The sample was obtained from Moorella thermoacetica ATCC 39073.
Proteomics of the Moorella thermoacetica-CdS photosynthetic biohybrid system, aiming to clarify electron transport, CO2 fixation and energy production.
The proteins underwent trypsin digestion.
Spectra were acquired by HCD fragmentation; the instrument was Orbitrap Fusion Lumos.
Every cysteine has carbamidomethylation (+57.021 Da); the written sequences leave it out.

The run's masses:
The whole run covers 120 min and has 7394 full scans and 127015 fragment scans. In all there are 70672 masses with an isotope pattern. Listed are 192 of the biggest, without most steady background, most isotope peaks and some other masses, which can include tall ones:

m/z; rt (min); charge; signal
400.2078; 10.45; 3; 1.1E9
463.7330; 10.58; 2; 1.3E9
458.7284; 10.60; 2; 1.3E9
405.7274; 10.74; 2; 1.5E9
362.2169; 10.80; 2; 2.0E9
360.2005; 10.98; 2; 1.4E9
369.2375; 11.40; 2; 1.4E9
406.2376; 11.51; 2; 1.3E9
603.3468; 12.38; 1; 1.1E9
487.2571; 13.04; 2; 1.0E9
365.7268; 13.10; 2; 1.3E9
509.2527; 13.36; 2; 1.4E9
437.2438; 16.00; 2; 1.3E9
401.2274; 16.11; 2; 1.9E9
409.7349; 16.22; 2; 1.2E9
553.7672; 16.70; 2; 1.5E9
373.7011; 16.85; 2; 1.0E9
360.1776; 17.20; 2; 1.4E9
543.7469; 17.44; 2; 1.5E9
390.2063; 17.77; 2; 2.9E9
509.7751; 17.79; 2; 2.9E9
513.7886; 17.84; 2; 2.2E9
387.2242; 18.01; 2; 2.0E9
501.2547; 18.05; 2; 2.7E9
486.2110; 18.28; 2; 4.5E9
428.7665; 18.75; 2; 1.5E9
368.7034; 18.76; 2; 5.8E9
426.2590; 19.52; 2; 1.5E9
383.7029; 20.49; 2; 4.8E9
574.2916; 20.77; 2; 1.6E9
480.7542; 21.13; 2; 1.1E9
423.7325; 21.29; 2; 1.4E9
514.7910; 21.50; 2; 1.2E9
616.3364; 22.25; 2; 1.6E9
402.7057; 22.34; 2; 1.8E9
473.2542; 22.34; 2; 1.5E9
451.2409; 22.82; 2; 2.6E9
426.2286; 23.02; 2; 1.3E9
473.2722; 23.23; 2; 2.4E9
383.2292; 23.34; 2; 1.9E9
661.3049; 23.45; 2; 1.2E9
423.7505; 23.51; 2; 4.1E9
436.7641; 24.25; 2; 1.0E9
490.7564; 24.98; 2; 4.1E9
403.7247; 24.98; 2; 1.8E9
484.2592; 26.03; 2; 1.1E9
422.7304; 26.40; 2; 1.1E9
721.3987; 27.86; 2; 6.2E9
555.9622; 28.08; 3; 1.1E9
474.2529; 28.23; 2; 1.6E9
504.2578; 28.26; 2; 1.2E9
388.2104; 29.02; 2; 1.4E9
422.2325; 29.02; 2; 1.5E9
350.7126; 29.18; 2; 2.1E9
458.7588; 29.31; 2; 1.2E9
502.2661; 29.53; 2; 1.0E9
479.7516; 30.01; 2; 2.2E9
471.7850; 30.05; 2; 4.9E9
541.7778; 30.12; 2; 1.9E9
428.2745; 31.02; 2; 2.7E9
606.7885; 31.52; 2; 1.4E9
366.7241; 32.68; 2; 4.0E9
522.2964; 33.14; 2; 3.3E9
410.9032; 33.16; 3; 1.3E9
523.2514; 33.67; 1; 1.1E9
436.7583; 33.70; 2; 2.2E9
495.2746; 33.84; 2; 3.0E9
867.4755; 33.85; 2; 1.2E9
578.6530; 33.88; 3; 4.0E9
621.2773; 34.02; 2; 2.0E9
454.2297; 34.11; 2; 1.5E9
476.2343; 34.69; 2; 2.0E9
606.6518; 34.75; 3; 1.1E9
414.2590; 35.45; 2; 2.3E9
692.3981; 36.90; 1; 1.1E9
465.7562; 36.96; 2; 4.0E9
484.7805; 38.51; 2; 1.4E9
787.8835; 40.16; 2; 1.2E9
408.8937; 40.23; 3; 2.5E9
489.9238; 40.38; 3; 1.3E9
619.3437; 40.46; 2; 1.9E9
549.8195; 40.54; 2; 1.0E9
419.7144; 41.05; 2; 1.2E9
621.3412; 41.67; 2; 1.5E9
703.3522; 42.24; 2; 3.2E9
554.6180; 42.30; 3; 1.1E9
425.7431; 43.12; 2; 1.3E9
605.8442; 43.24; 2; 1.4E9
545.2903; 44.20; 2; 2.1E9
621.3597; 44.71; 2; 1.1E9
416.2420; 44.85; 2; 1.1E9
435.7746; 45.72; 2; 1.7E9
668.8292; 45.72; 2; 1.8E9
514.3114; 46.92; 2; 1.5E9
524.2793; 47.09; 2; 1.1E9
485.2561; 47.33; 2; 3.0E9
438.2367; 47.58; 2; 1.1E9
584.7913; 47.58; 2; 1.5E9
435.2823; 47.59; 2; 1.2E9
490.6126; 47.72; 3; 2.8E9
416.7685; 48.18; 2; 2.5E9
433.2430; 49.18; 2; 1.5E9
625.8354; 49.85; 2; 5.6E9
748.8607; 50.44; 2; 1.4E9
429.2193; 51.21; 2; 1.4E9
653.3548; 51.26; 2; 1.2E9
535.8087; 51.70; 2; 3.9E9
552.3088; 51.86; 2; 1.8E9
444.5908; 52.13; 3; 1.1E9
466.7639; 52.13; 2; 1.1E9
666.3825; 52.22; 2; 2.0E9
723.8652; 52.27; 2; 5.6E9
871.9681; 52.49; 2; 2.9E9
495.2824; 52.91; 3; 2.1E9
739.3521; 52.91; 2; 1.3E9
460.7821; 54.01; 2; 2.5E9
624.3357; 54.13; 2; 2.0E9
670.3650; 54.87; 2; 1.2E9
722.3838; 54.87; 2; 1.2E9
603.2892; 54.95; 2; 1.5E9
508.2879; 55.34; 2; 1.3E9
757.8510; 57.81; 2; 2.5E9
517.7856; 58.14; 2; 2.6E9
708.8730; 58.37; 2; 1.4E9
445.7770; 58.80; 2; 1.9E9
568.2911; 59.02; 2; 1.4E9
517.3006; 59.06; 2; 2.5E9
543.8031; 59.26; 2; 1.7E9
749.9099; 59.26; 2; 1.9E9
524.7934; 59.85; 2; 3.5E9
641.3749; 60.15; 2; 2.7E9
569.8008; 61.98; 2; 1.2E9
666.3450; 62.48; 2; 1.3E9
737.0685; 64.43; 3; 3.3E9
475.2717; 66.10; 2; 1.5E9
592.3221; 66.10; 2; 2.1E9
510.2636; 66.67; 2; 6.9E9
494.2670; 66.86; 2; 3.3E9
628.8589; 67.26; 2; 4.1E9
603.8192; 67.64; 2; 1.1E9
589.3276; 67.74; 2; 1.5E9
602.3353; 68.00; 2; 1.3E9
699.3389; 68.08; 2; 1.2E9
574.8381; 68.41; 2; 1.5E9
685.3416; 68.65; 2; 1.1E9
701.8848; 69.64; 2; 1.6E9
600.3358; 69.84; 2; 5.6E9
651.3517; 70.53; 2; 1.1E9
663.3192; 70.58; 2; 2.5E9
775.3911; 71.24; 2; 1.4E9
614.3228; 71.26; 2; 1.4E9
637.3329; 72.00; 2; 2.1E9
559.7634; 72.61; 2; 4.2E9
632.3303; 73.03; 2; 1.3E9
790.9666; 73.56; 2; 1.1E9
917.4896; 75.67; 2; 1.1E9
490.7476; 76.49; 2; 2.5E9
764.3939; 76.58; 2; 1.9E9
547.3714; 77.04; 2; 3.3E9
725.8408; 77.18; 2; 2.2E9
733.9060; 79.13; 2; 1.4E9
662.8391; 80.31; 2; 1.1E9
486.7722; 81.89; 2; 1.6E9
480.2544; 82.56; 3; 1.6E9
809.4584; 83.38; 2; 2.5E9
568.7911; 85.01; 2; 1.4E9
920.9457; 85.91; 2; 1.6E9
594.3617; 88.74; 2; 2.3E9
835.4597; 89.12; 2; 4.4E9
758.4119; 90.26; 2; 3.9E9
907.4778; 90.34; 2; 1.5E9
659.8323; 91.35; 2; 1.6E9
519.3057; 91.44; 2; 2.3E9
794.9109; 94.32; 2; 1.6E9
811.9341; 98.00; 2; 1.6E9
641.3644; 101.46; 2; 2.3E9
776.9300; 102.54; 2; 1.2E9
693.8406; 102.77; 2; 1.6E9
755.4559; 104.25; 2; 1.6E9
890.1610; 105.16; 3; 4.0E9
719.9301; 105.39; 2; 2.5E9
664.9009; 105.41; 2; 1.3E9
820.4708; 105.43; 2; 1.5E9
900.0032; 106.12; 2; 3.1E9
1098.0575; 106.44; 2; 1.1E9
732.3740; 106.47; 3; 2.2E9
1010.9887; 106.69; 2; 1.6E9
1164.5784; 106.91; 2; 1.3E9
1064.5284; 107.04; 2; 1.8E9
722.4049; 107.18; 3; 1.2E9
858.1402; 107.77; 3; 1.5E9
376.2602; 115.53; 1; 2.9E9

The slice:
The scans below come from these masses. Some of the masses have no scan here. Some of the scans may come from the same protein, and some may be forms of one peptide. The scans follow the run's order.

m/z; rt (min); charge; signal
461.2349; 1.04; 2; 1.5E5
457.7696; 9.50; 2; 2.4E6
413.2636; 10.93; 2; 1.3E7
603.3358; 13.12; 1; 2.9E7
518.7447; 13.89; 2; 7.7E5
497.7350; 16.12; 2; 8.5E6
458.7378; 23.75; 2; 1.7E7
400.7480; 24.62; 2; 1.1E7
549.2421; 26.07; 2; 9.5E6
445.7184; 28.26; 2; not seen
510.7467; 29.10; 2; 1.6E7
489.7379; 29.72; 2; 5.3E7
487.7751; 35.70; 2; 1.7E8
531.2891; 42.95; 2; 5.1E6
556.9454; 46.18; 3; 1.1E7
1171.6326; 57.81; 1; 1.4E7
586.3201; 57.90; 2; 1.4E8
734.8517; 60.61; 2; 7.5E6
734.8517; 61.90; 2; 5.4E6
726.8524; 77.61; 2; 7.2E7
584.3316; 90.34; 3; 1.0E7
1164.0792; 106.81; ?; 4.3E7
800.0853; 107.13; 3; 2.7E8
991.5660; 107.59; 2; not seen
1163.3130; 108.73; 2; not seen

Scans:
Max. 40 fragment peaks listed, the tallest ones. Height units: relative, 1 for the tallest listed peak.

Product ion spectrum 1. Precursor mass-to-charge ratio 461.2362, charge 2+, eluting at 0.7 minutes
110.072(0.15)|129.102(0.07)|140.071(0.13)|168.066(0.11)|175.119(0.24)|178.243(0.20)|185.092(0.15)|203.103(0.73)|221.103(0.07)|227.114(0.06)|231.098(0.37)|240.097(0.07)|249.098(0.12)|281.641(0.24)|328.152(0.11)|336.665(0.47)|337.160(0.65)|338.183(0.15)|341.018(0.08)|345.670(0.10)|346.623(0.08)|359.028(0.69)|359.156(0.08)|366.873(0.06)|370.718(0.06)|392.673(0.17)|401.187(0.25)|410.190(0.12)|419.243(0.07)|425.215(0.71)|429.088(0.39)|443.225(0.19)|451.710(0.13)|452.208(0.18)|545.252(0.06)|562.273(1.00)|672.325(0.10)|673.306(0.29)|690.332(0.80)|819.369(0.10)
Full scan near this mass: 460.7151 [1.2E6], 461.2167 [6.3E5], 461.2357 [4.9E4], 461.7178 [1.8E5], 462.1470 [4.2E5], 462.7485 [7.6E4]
Leading candidate: not identified
Seems to contain ions of: TEQHSYR (2+, m/z 460.71): y(1) = 175.119; b(2) = 231.098; y(2) = 338.183; b(3) = 359.156; y(3) = 425.215; y(4) = 562.273; y(5) = 690.332; y(6) = 819.369

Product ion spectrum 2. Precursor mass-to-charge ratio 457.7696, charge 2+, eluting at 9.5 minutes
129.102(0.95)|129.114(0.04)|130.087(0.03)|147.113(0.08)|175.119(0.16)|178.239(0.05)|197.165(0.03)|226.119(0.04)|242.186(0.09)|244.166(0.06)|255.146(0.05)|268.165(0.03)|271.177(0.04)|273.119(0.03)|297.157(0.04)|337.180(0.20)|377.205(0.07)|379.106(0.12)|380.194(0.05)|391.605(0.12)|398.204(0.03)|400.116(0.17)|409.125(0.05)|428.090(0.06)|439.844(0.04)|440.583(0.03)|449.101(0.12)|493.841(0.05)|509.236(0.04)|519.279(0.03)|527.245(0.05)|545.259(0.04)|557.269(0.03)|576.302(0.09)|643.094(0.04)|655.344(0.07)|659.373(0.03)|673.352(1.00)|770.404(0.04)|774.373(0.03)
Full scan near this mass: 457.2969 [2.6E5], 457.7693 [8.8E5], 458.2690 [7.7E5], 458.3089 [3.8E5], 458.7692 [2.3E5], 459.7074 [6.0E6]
Leading candidate: LKPGAATEK, 85% / anything else, 15%
From: F420-non-reducing hydrogenase subunit D (Moth_1193, Q2RJ82)
Ion assignments: y(1)-H2O = 129.102; y(1)-NH3 = 130.087; y(1) = 147.113; int PGA = 226.119; b(2) = 242.186; int PGAA = 297.157; y(7)++ = 337.180; y(3) = 377.205; int PGAAT = 398.204; y(5) = 519.279; int PGAATE = 527.245; y(6) = 576.302; y(7)-H2O = 655.344; y(7) = 673.352

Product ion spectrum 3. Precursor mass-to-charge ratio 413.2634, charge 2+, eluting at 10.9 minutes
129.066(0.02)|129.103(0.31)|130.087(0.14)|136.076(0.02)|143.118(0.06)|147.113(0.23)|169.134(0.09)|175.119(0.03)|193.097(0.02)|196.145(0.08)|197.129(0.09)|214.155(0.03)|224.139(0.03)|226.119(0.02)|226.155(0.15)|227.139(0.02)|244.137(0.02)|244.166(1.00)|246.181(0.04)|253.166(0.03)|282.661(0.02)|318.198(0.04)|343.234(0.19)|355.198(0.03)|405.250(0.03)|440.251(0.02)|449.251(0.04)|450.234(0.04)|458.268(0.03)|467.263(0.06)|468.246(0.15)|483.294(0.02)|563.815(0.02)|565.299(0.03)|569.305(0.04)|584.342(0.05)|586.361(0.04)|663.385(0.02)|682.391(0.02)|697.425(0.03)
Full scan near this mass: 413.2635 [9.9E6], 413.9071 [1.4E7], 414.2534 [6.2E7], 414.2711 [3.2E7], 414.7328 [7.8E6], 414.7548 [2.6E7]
Leading candidate: KLGPSPVK, 99%
From: F420-non-reducing hydrogenase subunit D (Moth_1193, Q2RJ82)
Ion assignments: y(1)-H2O = 129.103; y(1)-NH3 = 130.087; y(1) = 147.113; y(2) = 246.181; y(3) = 343.234; int LGPS = 355.198; b(5) = 483.294; y(6) = 584.342; y(7) = 697.425

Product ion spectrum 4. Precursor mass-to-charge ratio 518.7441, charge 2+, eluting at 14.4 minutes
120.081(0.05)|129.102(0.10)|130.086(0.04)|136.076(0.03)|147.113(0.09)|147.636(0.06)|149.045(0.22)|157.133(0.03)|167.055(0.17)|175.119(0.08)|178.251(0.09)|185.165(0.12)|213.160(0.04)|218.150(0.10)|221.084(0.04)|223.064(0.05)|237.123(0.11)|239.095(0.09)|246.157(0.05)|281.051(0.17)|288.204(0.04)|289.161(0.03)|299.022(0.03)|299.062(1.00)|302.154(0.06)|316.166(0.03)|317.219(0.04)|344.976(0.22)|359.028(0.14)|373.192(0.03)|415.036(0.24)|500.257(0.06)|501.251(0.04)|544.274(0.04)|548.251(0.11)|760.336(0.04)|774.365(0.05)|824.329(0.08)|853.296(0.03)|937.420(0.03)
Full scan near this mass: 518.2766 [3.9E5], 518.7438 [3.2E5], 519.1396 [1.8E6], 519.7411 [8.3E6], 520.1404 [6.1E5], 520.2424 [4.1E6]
Leading candidate: VIEM(ox)PCSGK, 90%
From: F420-non-reducing hydrogenase subunit D (Moth_1193, Q2RJ82)
Ion assignments: y(1)-H2O = 129.102; y(1)-NH3 = 130.086; y(1) = 147.113; a(2) = 185.165; b(2) = 213.160; y(5) = 548.251; y(7) = 824.329; y(8) = 937.420

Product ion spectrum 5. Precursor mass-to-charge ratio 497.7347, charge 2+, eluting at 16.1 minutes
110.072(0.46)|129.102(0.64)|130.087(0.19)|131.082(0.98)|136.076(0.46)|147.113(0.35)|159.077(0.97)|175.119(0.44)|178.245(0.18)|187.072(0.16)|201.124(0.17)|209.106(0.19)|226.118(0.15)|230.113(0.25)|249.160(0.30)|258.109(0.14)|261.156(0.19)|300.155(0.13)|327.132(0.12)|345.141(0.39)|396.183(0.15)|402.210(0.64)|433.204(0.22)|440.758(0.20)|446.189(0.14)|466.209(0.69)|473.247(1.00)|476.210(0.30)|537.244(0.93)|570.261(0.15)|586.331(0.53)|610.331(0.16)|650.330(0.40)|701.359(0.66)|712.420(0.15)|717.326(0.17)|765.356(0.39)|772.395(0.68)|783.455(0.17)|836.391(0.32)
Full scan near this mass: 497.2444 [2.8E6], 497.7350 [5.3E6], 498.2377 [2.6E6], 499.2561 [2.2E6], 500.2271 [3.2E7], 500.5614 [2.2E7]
Leading candidate: SAADLAGSM(ox)R, 99%
From: F420-non-reducing hydrogenase subunit D (Moth_1193, Q2RJ82)
Ion assignments: a(2) = 131.082; b(2) = 159.077; y(1) = 175.119; b(3) = 230.113; int AAD = 258.109; int ADL = 300.155; b(4)-H2O = 327.132; b(4) = 345.141; y(4)-CH4SO = 402.210; y(4) = 466.209; y(5)-CH4SO = 473.247; y(5) = 537.244; y(6)-CH4SO = 586.331; y(6) = 650.330; y(7)-CH4SO = 701.359; y(7) = 765.356; y(8)-CH4SO = 772.395; y(8) = 836.391

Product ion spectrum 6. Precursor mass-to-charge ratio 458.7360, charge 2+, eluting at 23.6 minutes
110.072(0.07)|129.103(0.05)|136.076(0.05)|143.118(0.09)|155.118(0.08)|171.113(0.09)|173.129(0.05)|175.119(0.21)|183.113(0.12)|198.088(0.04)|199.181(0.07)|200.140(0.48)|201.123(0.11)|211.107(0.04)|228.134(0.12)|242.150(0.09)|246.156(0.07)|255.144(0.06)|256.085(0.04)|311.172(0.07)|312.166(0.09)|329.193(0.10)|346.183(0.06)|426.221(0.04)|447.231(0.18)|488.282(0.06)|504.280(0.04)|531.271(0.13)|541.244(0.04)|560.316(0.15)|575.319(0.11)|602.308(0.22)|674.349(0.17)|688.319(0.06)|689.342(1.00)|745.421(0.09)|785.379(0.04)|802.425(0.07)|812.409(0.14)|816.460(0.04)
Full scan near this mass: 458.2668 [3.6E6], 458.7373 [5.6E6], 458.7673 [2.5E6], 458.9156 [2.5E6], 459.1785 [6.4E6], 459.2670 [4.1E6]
Leading candidate: NLSAAMGPR, 99%
From: F420-non-reducing hydrogenase subunit D (Moth_1193, Q2RJ82)
Ion assignments: int LS-CO = 173.129; y(1) = 175.119; int LS-H2O = 183.113; a(2) = 200.140; int LS = 201.123; b(2)-NH3 = 211.107; b(2) = 228.134; y(2)-NH3 = 255.144; y(3)-NH3 = 312.166; y(3) = 329.193; y(5) = 531.271; y(6) = 602.308; y(7) = 689.342; y(8) = 802.425

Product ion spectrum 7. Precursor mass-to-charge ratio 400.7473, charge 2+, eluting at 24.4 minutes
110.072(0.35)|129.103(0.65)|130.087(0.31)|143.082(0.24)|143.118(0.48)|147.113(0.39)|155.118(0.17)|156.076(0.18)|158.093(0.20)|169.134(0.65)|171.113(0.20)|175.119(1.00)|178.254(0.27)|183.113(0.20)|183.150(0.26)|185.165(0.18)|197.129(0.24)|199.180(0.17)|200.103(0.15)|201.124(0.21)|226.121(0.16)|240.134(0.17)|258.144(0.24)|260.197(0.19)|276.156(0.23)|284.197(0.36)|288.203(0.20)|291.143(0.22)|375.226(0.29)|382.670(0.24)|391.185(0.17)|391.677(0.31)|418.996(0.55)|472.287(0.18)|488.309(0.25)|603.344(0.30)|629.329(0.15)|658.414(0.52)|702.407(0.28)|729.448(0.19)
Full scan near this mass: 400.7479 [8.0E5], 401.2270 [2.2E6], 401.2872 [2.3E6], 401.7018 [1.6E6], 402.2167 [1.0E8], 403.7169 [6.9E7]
Leading candidate: AAGLLVEK, 99%
From: Asp/Glu racemase (Moth_0208, Q2RLZ6)
Ion assignments: y(1)-H2O = 129.103; y(1)-NH3 = 130.087; b(2) = 143.082; y(1) = 147.113; b(3) = 200.103; y(2)-H2O = 258.144; y(2) = 276.156; int GLL = 284.197; y(3) = 375.226; y(4) = 488.309; y(6) = 658.414; y(7) = 729.448

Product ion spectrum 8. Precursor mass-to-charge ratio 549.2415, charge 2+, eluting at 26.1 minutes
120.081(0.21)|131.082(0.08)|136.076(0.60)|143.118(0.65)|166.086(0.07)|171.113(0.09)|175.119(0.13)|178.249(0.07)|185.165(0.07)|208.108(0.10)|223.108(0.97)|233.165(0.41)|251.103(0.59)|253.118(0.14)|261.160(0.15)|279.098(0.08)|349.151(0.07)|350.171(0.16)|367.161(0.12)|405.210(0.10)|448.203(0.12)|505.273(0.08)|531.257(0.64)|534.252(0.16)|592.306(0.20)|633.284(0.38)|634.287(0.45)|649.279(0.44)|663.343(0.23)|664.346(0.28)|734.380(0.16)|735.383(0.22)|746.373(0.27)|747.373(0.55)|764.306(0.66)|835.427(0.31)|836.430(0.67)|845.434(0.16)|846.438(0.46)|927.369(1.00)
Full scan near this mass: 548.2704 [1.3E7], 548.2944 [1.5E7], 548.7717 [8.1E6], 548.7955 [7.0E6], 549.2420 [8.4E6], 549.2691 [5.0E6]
Leading candidate: GIYDDETER, 99%
From: Asp/Glu racemase (Moth_0208, Q2RLZ6)
Ion assignments: imm(Y) = 136.076; a(2) = 143.118; b(2) = 171.113; y(1) = 175.119; y(3) = 405.210; y(4) = 534.252; y(5) = 649.279; y(6) = 764.306; y(7) = 927.369
Further peaks fit a co-eluting peptide: SYVLGQGEDK (2+, m/z 548.27): b(2) = 251.103; b(3) = 350.171; y(4) = 448.203; y(6) = 633.284; y(7) = 746.373; y(8) = 845.434

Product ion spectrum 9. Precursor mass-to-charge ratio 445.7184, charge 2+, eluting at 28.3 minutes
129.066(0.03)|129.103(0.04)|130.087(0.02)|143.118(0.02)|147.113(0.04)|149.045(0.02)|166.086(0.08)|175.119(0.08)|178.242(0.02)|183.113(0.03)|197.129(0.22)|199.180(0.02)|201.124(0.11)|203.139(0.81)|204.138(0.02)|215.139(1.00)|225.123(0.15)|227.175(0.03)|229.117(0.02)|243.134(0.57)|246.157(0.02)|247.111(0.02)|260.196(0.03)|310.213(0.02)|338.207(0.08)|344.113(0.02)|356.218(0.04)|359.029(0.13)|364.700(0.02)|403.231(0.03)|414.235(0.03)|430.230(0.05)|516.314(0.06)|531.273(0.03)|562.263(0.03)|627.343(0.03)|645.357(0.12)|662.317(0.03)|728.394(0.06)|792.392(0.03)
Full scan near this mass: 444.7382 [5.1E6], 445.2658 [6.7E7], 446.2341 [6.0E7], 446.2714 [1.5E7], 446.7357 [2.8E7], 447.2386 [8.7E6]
Leading candidate: DLMTPEGK, 90%
From: Asp/Glu racemase (Moth_0208, Q2RLZ6)
Ion assignments: y(1)-H2O = 129.103; y(1)-NH3 = 130.087; y(1) = 147.113; a(2) = 201.124; y(2) = 204.138; b(2) = 229.117; y(4) = 430.230; y(5) = 531.273; y(6) = 662.317
Further peaks fit a co-eluting peptide: VM(ox)ELLDR (2+, m/z 446.23): y(1) = 175.119; b(2) = 247.111; y(3) = 403.231; y(4) = 516.314; y(5) = 645.357; y(6) = 792.392

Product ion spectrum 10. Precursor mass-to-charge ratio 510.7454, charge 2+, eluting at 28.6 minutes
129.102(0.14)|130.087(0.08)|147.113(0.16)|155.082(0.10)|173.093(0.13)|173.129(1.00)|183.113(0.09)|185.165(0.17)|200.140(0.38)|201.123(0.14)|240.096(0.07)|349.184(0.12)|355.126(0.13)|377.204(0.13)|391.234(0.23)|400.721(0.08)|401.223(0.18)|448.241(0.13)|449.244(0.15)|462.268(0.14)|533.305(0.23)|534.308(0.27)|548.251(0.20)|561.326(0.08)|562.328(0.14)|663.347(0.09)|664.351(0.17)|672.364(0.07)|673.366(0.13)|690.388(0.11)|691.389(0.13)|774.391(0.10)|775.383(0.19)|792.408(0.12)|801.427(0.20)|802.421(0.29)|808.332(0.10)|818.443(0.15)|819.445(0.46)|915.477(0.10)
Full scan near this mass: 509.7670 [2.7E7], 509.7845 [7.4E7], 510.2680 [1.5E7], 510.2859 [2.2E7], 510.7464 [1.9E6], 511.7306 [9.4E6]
Relative to scan 4, this peptide measures about 16.00 Da lighter. The peaks in common include scan 4's y(1) and y(5). Moved by the same mass: scan 4's y(7) to 808.332.
Leading candidate: VIEMPCSGK, 90%
From: F420-non-reducing hydrogenase subunit D (Moth_1193, Q2RJ82)
Ion assignments: y(1)-H2O = 129.102; y(1)-NH3 = 130.087; y(1) = 147.113; a(2) = 185.165; y(5) = 548.251; y(7) = 808.332

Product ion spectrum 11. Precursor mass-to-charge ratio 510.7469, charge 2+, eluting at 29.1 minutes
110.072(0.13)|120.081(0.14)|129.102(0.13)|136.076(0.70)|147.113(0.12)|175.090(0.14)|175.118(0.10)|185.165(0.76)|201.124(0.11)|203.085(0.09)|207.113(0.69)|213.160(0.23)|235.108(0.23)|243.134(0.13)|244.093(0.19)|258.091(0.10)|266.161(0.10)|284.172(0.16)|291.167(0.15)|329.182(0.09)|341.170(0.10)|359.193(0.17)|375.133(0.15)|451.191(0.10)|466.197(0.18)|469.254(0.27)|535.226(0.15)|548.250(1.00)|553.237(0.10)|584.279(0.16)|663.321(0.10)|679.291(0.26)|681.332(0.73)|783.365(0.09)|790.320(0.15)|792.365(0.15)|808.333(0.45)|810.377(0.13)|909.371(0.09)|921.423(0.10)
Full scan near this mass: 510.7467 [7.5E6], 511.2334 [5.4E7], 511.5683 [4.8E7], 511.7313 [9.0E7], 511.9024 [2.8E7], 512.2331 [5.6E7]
Same precursor as scan 10 and at about the same time. Recurring here: that scan's y(1), y(5) and y(7).
Leading candidate: VIEMPCSGK, 99%
From: F420-non-reducing hydrogenase subunit D (Moth_1193, Q2RJ82)
Ion assignments: y(1)-H2O = 129.102; y(1) = 147.113; a(2) = 185.165; b(2) = 213.160; y(3) = 291.167; y(5) = 548.250; y(6) = 679.291; y(7)-H2O = 790.320; y(7) = 808.333; y(8) = 921.423

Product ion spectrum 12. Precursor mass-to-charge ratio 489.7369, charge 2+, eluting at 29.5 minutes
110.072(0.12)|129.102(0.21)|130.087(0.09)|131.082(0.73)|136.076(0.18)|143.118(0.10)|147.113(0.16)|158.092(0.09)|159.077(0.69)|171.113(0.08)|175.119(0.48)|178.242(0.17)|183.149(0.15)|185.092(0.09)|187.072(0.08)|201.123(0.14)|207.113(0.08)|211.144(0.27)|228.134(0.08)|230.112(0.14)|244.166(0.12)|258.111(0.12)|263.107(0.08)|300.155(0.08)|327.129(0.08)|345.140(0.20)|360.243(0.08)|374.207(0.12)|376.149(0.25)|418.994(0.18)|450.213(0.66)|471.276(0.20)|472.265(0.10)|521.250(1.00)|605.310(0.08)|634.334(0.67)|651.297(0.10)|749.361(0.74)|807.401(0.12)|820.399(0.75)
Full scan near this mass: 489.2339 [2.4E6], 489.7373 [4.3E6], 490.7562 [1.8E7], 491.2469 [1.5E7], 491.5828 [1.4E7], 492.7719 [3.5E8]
Relative to scan 5, the neutral mass is about 16.00 Da lighter. Recurring here: that scan's b(2), b(3), b(4) and y(1). Moved by the same mass: that scan's y(4) to 450.213, y(5) to 521.250, y(6) to 634.334, y(7) to 749.361, y(8) to 820.399.
Leading candidate: SAADLAGSMR, 99%
From: F420-non-reducing hydrogenase subunit D (Moth_1193, Q2RJ82)
Ion assignments: a(2) = 131.082; y(1)-NH3 = 158.092; b(2) = 159.077; y(1) = 175.119; int AD = 187.072; b(3) = 230.112; int AAD = 258.111; int ADL = 300.155; b(4)-H2O = 327.129; b(4) = 345.140; y(4) = 450.213; y(5) = 521.250; y(6) = 634.334; y(7) = 749.361; y(8) = 820.399

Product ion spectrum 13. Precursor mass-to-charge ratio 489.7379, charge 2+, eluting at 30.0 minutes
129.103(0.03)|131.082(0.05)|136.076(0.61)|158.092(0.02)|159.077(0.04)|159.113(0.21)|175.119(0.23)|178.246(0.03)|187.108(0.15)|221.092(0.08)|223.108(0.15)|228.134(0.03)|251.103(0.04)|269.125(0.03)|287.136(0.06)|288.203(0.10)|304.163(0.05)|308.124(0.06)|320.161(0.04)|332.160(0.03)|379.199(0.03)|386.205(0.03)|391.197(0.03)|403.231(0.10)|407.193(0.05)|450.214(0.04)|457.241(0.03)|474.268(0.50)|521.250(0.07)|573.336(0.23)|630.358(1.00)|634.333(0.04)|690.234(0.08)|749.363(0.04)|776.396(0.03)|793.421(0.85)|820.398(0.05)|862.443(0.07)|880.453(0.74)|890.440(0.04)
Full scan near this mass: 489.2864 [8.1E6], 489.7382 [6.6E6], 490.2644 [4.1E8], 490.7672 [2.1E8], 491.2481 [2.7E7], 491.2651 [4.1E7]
The same precursor as scan 12 and at about the same time. The peaks in common include that scan's b(2), y(1), y(4), y(5), y(6), y(7) and y(8).
Leading candidate: SAADLAGSMR, 90%
From: F420-non-reducing hydrogenase subunit D (Moth_1193, Q2RJ82)
Ion assignments: a(2) = 131.082; y(1)-NH3 = 158.092; b(2) = 159.077; y(1) = 175.119; y(4) = 450.214; y(5) = 521.250; y(6) = 634.333; y(7) = 749.363; y(8) = 820.398

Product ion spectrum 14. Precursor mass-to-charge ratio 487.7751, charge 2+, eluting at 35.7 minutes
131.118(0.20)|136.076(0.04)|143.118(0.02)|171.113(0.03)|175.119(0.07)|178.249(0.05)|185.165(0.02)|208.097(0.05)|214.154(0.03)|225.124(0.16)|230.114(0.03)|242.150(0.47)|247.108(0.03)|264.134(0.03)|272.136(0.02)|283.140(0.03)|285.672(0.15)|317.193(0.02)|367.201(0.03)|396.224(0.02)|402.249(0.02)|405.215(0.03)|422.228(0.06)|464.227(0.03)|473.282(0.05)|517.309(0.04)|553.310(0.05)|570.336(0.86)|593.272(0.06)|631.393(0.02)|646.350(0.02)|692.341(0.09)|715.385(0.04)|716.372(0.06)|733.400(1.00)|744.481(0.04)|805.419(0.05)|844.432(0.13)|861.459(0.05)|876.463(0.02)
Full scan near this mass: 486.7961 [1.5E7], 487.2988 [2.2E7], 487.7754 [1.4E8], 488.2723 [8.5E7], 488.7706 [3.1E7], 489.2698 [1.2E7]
Leading candidate: LQYPANIR, 99%
From: F420-non-reducing hydrogenase subunit D (Moth_1193, Q2RJ82)
Ion assignments: imm(Y) = 136.076; y(1) = 175.119; a(2) = 214.154; b(2)-NH3 = 225.124; b(2) = 242.150; int PAN = 283.140; y(5)++ = 285.672; y(6)++ = 367.201; int PANI = 396.224; y(3) = 402.249; b(3) = 405.215; y(4) = 473.282; y(5)-NH3 = 553.310; y(5) = 570.336; y(6)-NH3 = 716.372; y(6) = 733.400; y(7)-NH3 = 844.432; y(7) = 861.459
Further peaks fit a co-eluting peptide: VAIVETMGR (2+, m/z 488.27): b(2) = 171.113; y(4) = 464.227; y(5) = 593.272; y(6) = 692.341; y(8) = 876.463

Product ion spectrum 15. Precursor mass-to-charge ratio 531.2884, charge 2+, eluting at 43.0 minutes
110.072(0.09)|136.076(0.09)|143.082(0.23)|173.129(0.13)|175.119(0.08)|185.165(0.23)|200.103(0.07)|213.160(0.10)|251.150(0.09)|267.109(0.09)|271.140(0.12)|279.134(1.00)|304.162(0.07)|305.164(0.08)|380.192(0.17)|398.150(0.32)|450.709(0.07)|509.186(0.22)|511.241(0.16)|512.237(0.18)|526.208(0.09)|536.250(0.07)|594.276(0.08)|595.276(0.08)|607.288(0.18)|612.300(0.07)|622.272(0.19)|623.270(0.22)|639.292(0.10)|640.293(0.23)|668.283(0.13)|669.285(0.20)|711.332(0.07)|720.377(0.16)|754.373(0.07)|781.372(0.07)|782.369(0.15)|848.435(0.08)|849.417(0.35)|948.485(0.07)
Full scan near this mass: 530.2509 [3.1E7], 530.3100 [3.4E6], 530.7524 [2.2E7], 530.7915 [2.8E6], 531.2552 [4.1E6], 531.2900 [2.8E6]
Leading candidate: no confident match

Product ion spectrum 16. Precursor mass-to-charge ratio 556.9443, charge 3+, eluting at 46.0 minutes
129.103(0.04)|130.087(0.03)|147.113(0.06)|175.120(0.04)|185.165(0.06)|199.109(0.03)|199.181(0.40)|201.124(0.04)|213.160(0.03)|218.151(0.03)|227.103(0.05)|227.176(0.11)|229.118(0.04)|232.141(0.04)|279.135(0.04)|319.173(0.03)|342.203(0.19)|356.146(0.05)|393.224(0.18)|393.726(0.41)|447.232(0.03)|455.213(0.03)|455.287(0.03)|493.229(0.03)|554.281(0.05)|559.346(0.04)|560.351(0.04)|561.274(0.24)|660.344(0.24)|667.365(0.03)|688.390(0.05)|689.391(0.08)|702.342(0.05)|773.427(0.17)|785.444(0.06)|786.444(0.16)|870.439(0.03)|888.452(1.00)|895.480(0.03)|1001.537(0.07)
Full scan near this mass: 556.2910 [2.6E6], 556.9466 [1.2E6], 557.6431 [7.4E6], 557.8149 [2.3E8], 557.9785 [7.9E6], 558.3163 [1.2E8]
Leading candidate: VLTTDDEDLLNAHGR, 90%
From: Asp/Glu racemase (Moth_0208, Q2RLZ6)
Ion assignments: y(1) = 175.120; a(2) = 185.165; b(2) = 213.160; y(2) = 232.141; y(5) = 554.281; y(10)-H2O++ = 561.274; y(6) = 667.365; y(8) = 895.480
Further peaks fit a co-eluting peptide: LIDLVNQSGR (2+, m/z 557.81): b(2) = 227.176; y(3) = 319.173; b(3) = 342.203; y(4) = 447.232; b(4) = 455.287; y(6) = 660.344; y(7) = 773.427; y(8) = 888.452; y(9) = 1001.537

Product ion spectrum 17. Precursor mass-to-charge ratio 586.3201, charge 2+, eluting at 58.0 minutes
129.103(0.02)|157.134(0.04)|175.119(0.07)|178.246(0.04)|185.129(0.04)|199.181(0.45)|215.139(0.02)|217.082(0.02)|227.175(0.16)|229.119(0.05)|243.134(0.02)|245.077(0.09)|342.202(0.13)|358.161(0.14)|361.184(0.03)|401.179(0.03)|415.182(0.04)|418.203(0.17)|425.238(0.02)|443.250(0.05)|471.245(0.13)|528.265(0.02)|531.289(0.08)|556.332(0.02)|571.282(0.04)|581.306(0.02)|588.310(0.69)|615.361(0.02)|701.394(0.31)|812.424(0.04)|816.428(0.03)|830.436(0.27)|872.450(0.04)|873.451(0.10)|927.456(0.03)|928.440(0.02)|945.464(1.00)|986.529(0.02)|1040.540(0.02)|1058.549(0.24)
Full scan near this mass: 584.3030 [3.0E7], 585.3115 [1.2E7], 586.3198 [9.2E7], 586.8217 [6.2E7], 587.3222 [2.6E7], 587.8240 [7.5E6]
Leading candidate: ILDEIGIGGER, 99%
From: F420-non-reducing hydrogenase subunit D (Moth_1193, Q2RJ82)
Ion assignments: y(1) = 175.119; a(2) = 199.181; int EI-CO = 215.139; int DE-CO = 217.082; b(2) = 227.175; int LD = 229.119; int EI = 243.134; int DE = 245.077; b(3) = 342.202; int LDE = 358.161; y(3) = 361.184; y(4)-NH3 = 401.179; int DEIG = 415.182; y(4) = 418.203; a(4) = 443.250; b(4) = 471.245; y(5) = 531.289; y(6)-NH3 = 571.282; y(6) = 588.310; y(7) = 701.394; y(8)-H2O = 812.424; y(8) = 830.436; y(9)-H2O = 927.456; y(9)-NH3 = 928.440; y(9) = 945.464; y(10)-H2O = 1040.540; y(10) = 1058.549

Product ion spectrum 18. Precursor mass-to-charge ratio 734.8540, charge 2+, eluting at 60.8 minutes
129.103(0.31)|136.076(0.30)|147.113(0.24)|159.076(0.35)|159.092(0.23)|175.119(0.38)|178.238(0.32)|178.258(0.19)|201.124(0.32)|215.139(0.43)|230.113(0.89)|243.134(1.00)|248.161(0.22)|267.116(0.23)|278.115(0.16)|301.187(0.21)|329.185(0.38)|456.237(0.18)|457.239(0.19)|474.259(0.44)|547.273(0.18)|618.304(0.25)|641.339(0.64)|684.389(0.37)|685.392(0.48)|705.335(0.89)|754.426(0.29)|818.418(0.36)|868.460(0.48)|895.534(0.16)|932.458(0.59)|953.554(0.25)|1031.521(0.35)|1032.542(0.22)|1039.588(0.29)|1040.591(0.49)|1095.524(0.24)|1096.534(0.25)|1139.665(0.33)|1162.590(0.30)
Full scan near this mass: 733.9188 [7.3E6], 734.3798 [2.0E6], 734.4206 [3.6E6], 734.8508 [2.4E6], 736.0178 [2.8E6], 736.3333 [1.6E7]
Leading candidate: LEMYNLSAAM(ox)GPR, 99%
From: F420-non-reducing hydrogenase subunit D (Moth_1193, Q2RJ82)
Ion assignments: imm(Y) = 136.076; y(1) = 175.119; a(2) = 215.139; b(2) = 243.134; y(6) = 618.304; y(7)-CH4SO = 641.339; y(7) = 705.335; y(8)-CH4SO = 754.426; y(8) = 818.418; y(9)-CH4SO = 868.460; y(9) = 932.458; y(10)-CH4SO = 1031.521; y(10) = 1095.524; y(10) 13C = 1096.534
Further peaks fit a co-eluting peptide: TGAVVSGPIPLPTEK (2+, m/z 733.42): y(1) = 147.113; b(2) = 159.076; b(3) = 230.113; b(4) = 329.185; y(4) = 474.259; y(6) = 684.389

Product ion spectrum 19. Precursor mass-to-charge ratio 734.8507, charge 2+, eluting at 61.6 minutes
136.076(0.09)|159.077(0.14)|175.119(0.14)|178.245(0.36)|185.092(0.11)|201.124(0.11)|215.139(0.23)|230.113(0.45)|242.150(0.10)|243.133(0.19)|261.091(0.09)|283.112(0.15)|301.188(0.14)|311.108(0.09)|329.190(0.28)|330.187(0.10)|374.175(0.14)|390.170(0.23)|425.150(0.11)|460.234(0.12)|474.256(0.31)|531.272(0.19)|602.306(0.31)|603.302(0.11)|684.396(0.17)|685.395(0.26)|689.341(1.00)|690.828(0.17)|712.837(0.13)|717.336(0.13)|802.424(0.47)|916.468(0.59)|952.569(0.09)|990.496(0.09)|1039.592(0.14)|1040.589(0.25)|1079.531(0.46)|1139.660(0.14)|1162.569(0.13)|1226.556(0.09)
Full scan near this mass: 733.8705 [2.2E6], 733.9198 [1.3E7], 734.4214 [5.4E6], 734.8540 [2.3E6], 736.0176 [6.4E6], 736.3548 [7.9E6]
Compared with scan 6, this peptide measures about 552.23 Da heavier. Shared peaks include that scan's y(1), y(3), y(5), y(6), y(7) and y(8).
Leading candidate: LEM(ox)YNLSAAMGPR, 99%
From: F420-non-reducing hydrogenase subunit D (Moth_1193, Q2RJ82)
Ion assignments: imm(Y) = 136.076; int SA = 159.077; y(1) = 175.119; int LS = 201.124; a(2) = 215.139; int SAA = 230.113; b(2) = 243.133; int M(ox)Y-CO = 283.112; int M(ox)Y = 311.108; y(3) = 329.190; b(3) = 390.170; int M(ox)YN = 425.150; y(4) = 460.234; y(5) = 531.272; y(6) = 602.306; y(7) = 689.341; y(8) = 802.424; y(9) = 916.468; y(10) = 1079.531; y(11)-CH4SO = 1162.569; y(11) = 1226.556

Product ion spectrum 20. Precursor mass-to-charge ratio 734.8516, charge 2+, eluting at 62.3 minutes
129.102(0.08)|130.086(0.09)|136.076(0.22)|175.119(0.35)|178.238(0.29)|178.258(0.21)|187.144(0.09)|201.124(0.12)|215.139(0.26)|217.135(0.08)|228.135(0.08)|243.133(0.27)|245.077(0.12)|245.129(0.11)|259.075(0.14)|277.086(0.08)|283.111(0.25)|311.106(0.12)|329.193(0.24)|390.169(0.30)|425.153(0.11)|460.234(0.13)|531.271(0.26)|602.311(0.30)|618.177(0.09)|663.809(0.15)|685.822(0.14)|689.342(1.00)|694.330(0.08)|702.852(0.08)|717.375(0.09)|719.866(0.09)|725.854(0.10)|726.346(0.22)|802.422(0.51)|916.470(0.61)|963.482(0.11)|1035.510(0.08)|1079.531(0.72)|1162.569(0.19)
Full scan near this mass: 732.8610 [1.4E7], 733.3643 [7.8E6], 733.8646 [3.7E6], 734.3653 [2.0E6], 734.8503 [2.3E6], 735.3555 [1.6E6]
Same precursor as scan 19. Shared peaks include that scan's y(3), y(4), y(5), y(6), y(7), y(8), y(9) and y(10).
Leading candidate: LEM(ox)YNLSAAMGPR, 99%
From: F420-non-reducing hydrogenase subunit D (Moth_1193, Q2RJ82)
Ion assignments: imm(Y) = 136.076; y(1) = 175.119; int LS = 201.124; a(2) = 215.139; int NL = 228.135; b(2) = 243.133; int EM(ox)-H2O = 259.075; int EM(ox) = 277.086; int M(ox)Y-CO = 283.111; int M(ox)Y = 311.106; y(3) = 329.193; b(3) = 390.169; y(4) = 460.234; y(5) = 531.271; y(6) = 602.311; y(7) = 689.342; prec-CH4SO++ = 702.852; y(8) = 802.422; y(9) = 916.470; y(10) = 1079.531; y(11)-CH4SO = 1162.569

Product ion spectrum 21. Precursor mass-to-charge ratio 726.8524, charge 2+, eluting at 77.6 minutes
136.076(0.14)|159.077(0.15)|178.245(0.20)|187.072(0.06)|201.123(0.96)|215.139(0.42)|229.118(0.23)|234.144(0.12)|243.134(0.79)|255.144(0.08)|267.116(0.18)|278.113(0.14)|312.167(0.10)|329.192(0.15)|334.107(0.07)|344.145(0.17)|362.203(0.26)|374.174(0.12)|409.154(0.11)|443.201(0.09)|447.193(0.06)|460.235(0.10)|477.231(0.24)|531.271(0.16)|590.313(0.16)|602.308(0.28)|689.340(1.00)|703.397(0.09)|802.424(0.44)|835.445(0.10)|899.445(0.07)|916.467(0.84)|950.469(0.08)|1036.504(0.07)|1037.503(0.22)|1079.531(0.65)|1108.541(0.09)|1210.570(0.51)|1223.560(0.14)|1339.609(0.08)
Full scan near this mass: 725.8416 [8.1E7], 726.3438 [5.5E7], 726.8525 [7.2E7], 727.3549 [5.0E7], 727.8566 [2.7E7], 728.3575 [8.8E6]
Relative to scan 19, the neutral mass is about 16.00 Da lighter. The peaks in common include scan 19's y(3), y(4), y(5), y(6), y(7), y(8), y(9) and y(10). Shifted by that mass: that scan's b(3) to 374.174, y(11) to 1210.570.
Leading candidate: LEMYNLSAAMGPR, 99%
From: F420-non-reducing hydrogenase subunit D (Moth_1193, Q2RJ82)
Ion assignments: imm(Y) = 136.076; int SA = 159.077; int LS = 201.123; a(2) = 215.139; b(2) = 243.134; y(2)-NH3 = 255.144; int YN = 278.113; y(3)-NH3 = 312.167; y(3) = 329.192; b(3) = 374.174; int MYN = 409.154; y(4) = 460.235; y(5) = 531.271; y(6) = 602.308; y(7) = 689.340; y(8) = 802.424; y(9)-NH3 = 899.445; y(9) = 916.467; y(10) = 1079.531; y(11) = 1210.570; y(12) = 1339.609
Further peaks fit a co-eluting peptide: DLDASDMLIDGASK (2+, m/z 725.84): b(2) = 229.118; y(2) = 234.144; b(3) = 344.145; y(4) = 362.203; y(5) = 477.231; y(6) = 590.313; y(7) = 703.397; y(10) = 1036.504

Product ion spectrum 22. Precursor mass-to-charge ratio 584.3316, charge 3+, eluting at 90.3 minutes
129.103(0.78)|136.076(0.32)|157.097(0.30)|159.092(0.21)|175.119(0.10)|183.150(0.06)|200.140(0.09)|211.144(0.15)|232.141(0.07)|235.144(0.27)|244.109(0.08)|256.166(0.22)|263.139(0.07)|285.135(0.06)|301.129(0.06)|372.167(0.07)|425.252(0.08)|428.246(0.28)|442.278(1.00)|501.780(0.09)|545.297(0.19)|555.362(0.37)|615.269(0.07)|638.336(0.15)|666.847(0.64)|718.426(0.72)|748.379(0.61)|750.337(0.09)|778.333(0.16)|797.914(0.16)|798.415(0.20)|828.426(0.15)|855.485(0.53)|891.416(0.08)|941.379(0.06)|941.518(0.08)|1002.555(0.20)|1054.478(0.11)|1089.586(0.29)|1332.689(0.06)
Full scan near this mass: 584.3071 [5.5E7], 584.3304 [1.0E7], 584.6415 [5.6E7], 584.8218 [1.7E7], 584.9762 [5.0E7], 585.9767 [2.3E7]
Leading candidate: VPVIGAGSAAAAVALAAGER, 60% / anything else, 40%
From: Asp/Glu racemase (Moth_0208, Q2RLZ6), if the peptide is right
Ion assignments: y(1) = 175.119
Further peaks fit a co-eluting peptide: GVVYGWSFHYIPIGR (3+, m/z 584.31): b(2) = 157.097; y(2) = 232.141; b(3) = 256.166; y(4) = 442.278; y(5) = 555.362; y(6) = 718.426; y(7) = 855.485; y(8) = 1002.555; y(9) = 1089.586; y(11) = 1332.689

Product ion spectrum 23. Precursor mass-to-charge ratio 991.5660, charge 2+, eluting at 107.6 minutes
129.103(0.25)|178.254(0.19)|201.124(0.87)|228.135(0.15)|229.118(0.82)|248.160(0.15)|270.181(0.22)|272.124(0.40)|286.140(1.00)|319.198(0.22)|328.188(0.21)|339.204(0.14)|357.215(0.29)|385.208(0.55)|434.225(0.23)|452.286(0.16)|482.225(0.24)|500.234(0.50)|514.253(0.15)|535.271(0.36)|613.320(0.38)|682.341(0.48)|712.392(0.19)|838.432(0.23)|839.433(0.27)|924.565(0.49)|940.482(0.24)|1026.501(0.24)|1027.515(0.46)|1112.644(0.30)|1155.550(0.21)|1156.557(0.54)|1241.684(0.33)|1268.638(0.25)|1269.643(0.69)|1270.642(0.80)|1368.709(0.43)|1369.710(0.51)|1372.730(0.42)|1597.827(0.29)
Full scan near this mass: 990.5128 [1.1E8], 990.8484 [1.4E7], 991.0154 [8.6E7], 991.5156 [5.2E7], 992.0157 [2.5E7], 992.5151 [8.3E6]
Leading candidate: IGVLNLMESTPAAVAAVLGR, 90%
From: Asp/Glu racemase (Moth_0208, Q2RLZ6)
Ion assignments: b(3) = 270.181; y(10) = 924.565; b(9)-NH3 = 940.482; y(12) = 1112.644; y(13) = 1241.684; y(14) = 1372.730
Further peaks fit a co-eluting peptide: DLGVDIVIESTGVFTDATK (2+, m/z 990.51): b(2) = 229.118; y(2) = 248.160; b(3) = 286.140; y(3) = 319.198; b(4) = 385.208; y(4) = 434.225; b(5) = 500.234; y(5) = 535.271; b(6) = 613.320; y(6) = 682.341; b(7) = 712.392; y(8) = 838.432; y(11) = 1155.550; y(12) = 1268.638

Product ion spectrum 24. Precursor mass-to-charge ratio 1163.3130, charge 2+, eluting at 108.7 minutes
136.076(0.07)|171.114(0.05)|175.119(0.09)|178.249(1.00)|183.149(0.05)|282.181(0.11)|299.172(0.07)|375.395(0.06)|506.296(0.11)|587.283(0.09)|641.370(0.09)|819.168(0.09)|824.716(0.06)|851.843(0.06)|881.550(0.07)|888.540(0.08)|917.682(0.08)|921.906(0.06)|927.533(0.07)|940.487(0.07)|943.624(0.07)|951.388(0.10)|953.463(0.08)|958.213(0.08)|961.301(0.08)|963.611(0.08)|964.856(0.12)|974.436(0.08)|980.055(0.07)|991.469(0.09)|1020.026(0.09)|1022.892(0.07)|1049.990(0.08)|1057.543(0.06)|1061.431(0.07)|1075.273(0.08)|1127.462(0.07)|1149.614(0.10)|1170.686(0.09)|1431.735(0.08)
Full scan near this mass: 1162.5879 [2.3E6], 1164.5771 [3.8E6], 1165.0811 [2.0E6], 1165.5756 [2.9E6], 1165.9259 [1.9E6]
Leading candidate: no confident match

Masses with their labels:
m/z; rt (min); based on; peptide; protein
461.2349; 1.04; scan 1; unknown; -
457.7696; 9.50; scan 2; LKPGAATEK; F420-non-reducing hydrogenase subunit D (Q2RJ82)
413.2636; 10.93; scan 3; KLGPSPVK; F420-non-reducing hydrogenase subunit D (Q2RJ82)
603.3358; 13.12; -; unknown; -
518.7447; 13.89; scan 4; VIEM(ox)PCSGK; F420-non-reducing hydrogenase subunit D (Q2RJ82)
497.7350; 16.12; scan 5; SAADLAGSM(ox)R; F420-non-reducing hydrogenase subunit D (Q2RJ82)
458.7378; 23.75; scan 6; NLSAAMGPR; F420-non-reducing hydrogenase subunit D (Q2RJ82)
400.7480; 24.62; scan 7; AAGLLVEK; Asp/Glu racemase (Q2RLZ6)
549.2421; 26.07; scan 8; GIYDDETER; Asp/Glu racemase (Q2RLZ6)
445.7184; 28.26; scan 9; DLMTPEGK; Asp/Glu racemase (Q2RLZ6)
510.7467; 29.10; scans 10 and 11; VIEMPCSGK; F420-non-reducing hydrogenase subunit D (Q2RJ82)
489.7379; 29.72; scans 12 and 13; SAADLAGSMR; F420-non-reducing hydrogenase subunit D (Q2RJ82)
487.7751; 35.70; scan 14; LQYPANIR; F420-non-reducing hydrogenase subunit D (Q2RJ82)
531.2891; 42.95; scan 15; unknown; -
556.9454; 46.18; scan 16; VLTTDDEDLLNAHGR; Asp/Glu racemase (Q2RLZ6)
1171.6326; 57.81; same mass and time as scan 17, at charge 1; ILDEIGIGGER; F420-non-reducing hydrogenase subunit D (Q2RJ82)
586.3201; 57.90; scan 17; ILDEIGIGGER; F420-non-reducing hydrogenase subunit D (Q2RJ82)
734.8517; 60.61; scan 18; LEMYNLSAAM(ox)GPR; F420-non-reducing hydrogenase subunit D (Q2RJ82)
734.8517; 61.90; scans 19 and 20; LEM(ox)YNLSAAMGPR; F420-non-reducing hydrogenase subunit D (Q2RJ82)
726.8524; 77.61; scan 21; LEMYNLSAAMGPR; F420-non-reducing hydrogenase subunit D (Q2RJ82)
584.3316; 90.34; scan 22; VPVIGAGSAAAAVALAAGER (uncertain); Asp/Glu racemase (Q2RLZ6), if the peptide is right
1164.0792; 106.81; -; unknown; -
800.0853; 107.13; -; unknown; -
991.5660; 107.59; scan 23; IGVLNLMESTPAAVAAVLGR; Asp/Glu racemase (Q2RLZ6)
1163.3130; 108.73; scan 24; unknown; -

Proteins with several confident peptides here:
- Scans 2, 3, 4, 5, 6, 10, 11, 12, 13, 14, 17, 18, 19, 20 and 21: 8 peptides of F420-non-reducing hydrogenase subunit D (Moth_1193, Q2RJ82). These scans cover residues 19-45, 91-114 and 128-144 of its 152 residues.
- Scans 7, 8, 9, 16 and 23: 5 peptides of Asp/Glu racemase (Moth_0208, Q2RLZ6). These scans cover residues 7-21, 42-50, 110-129, 145-152 and 158-165 of its 211 residues. Scan 22 may belong here too.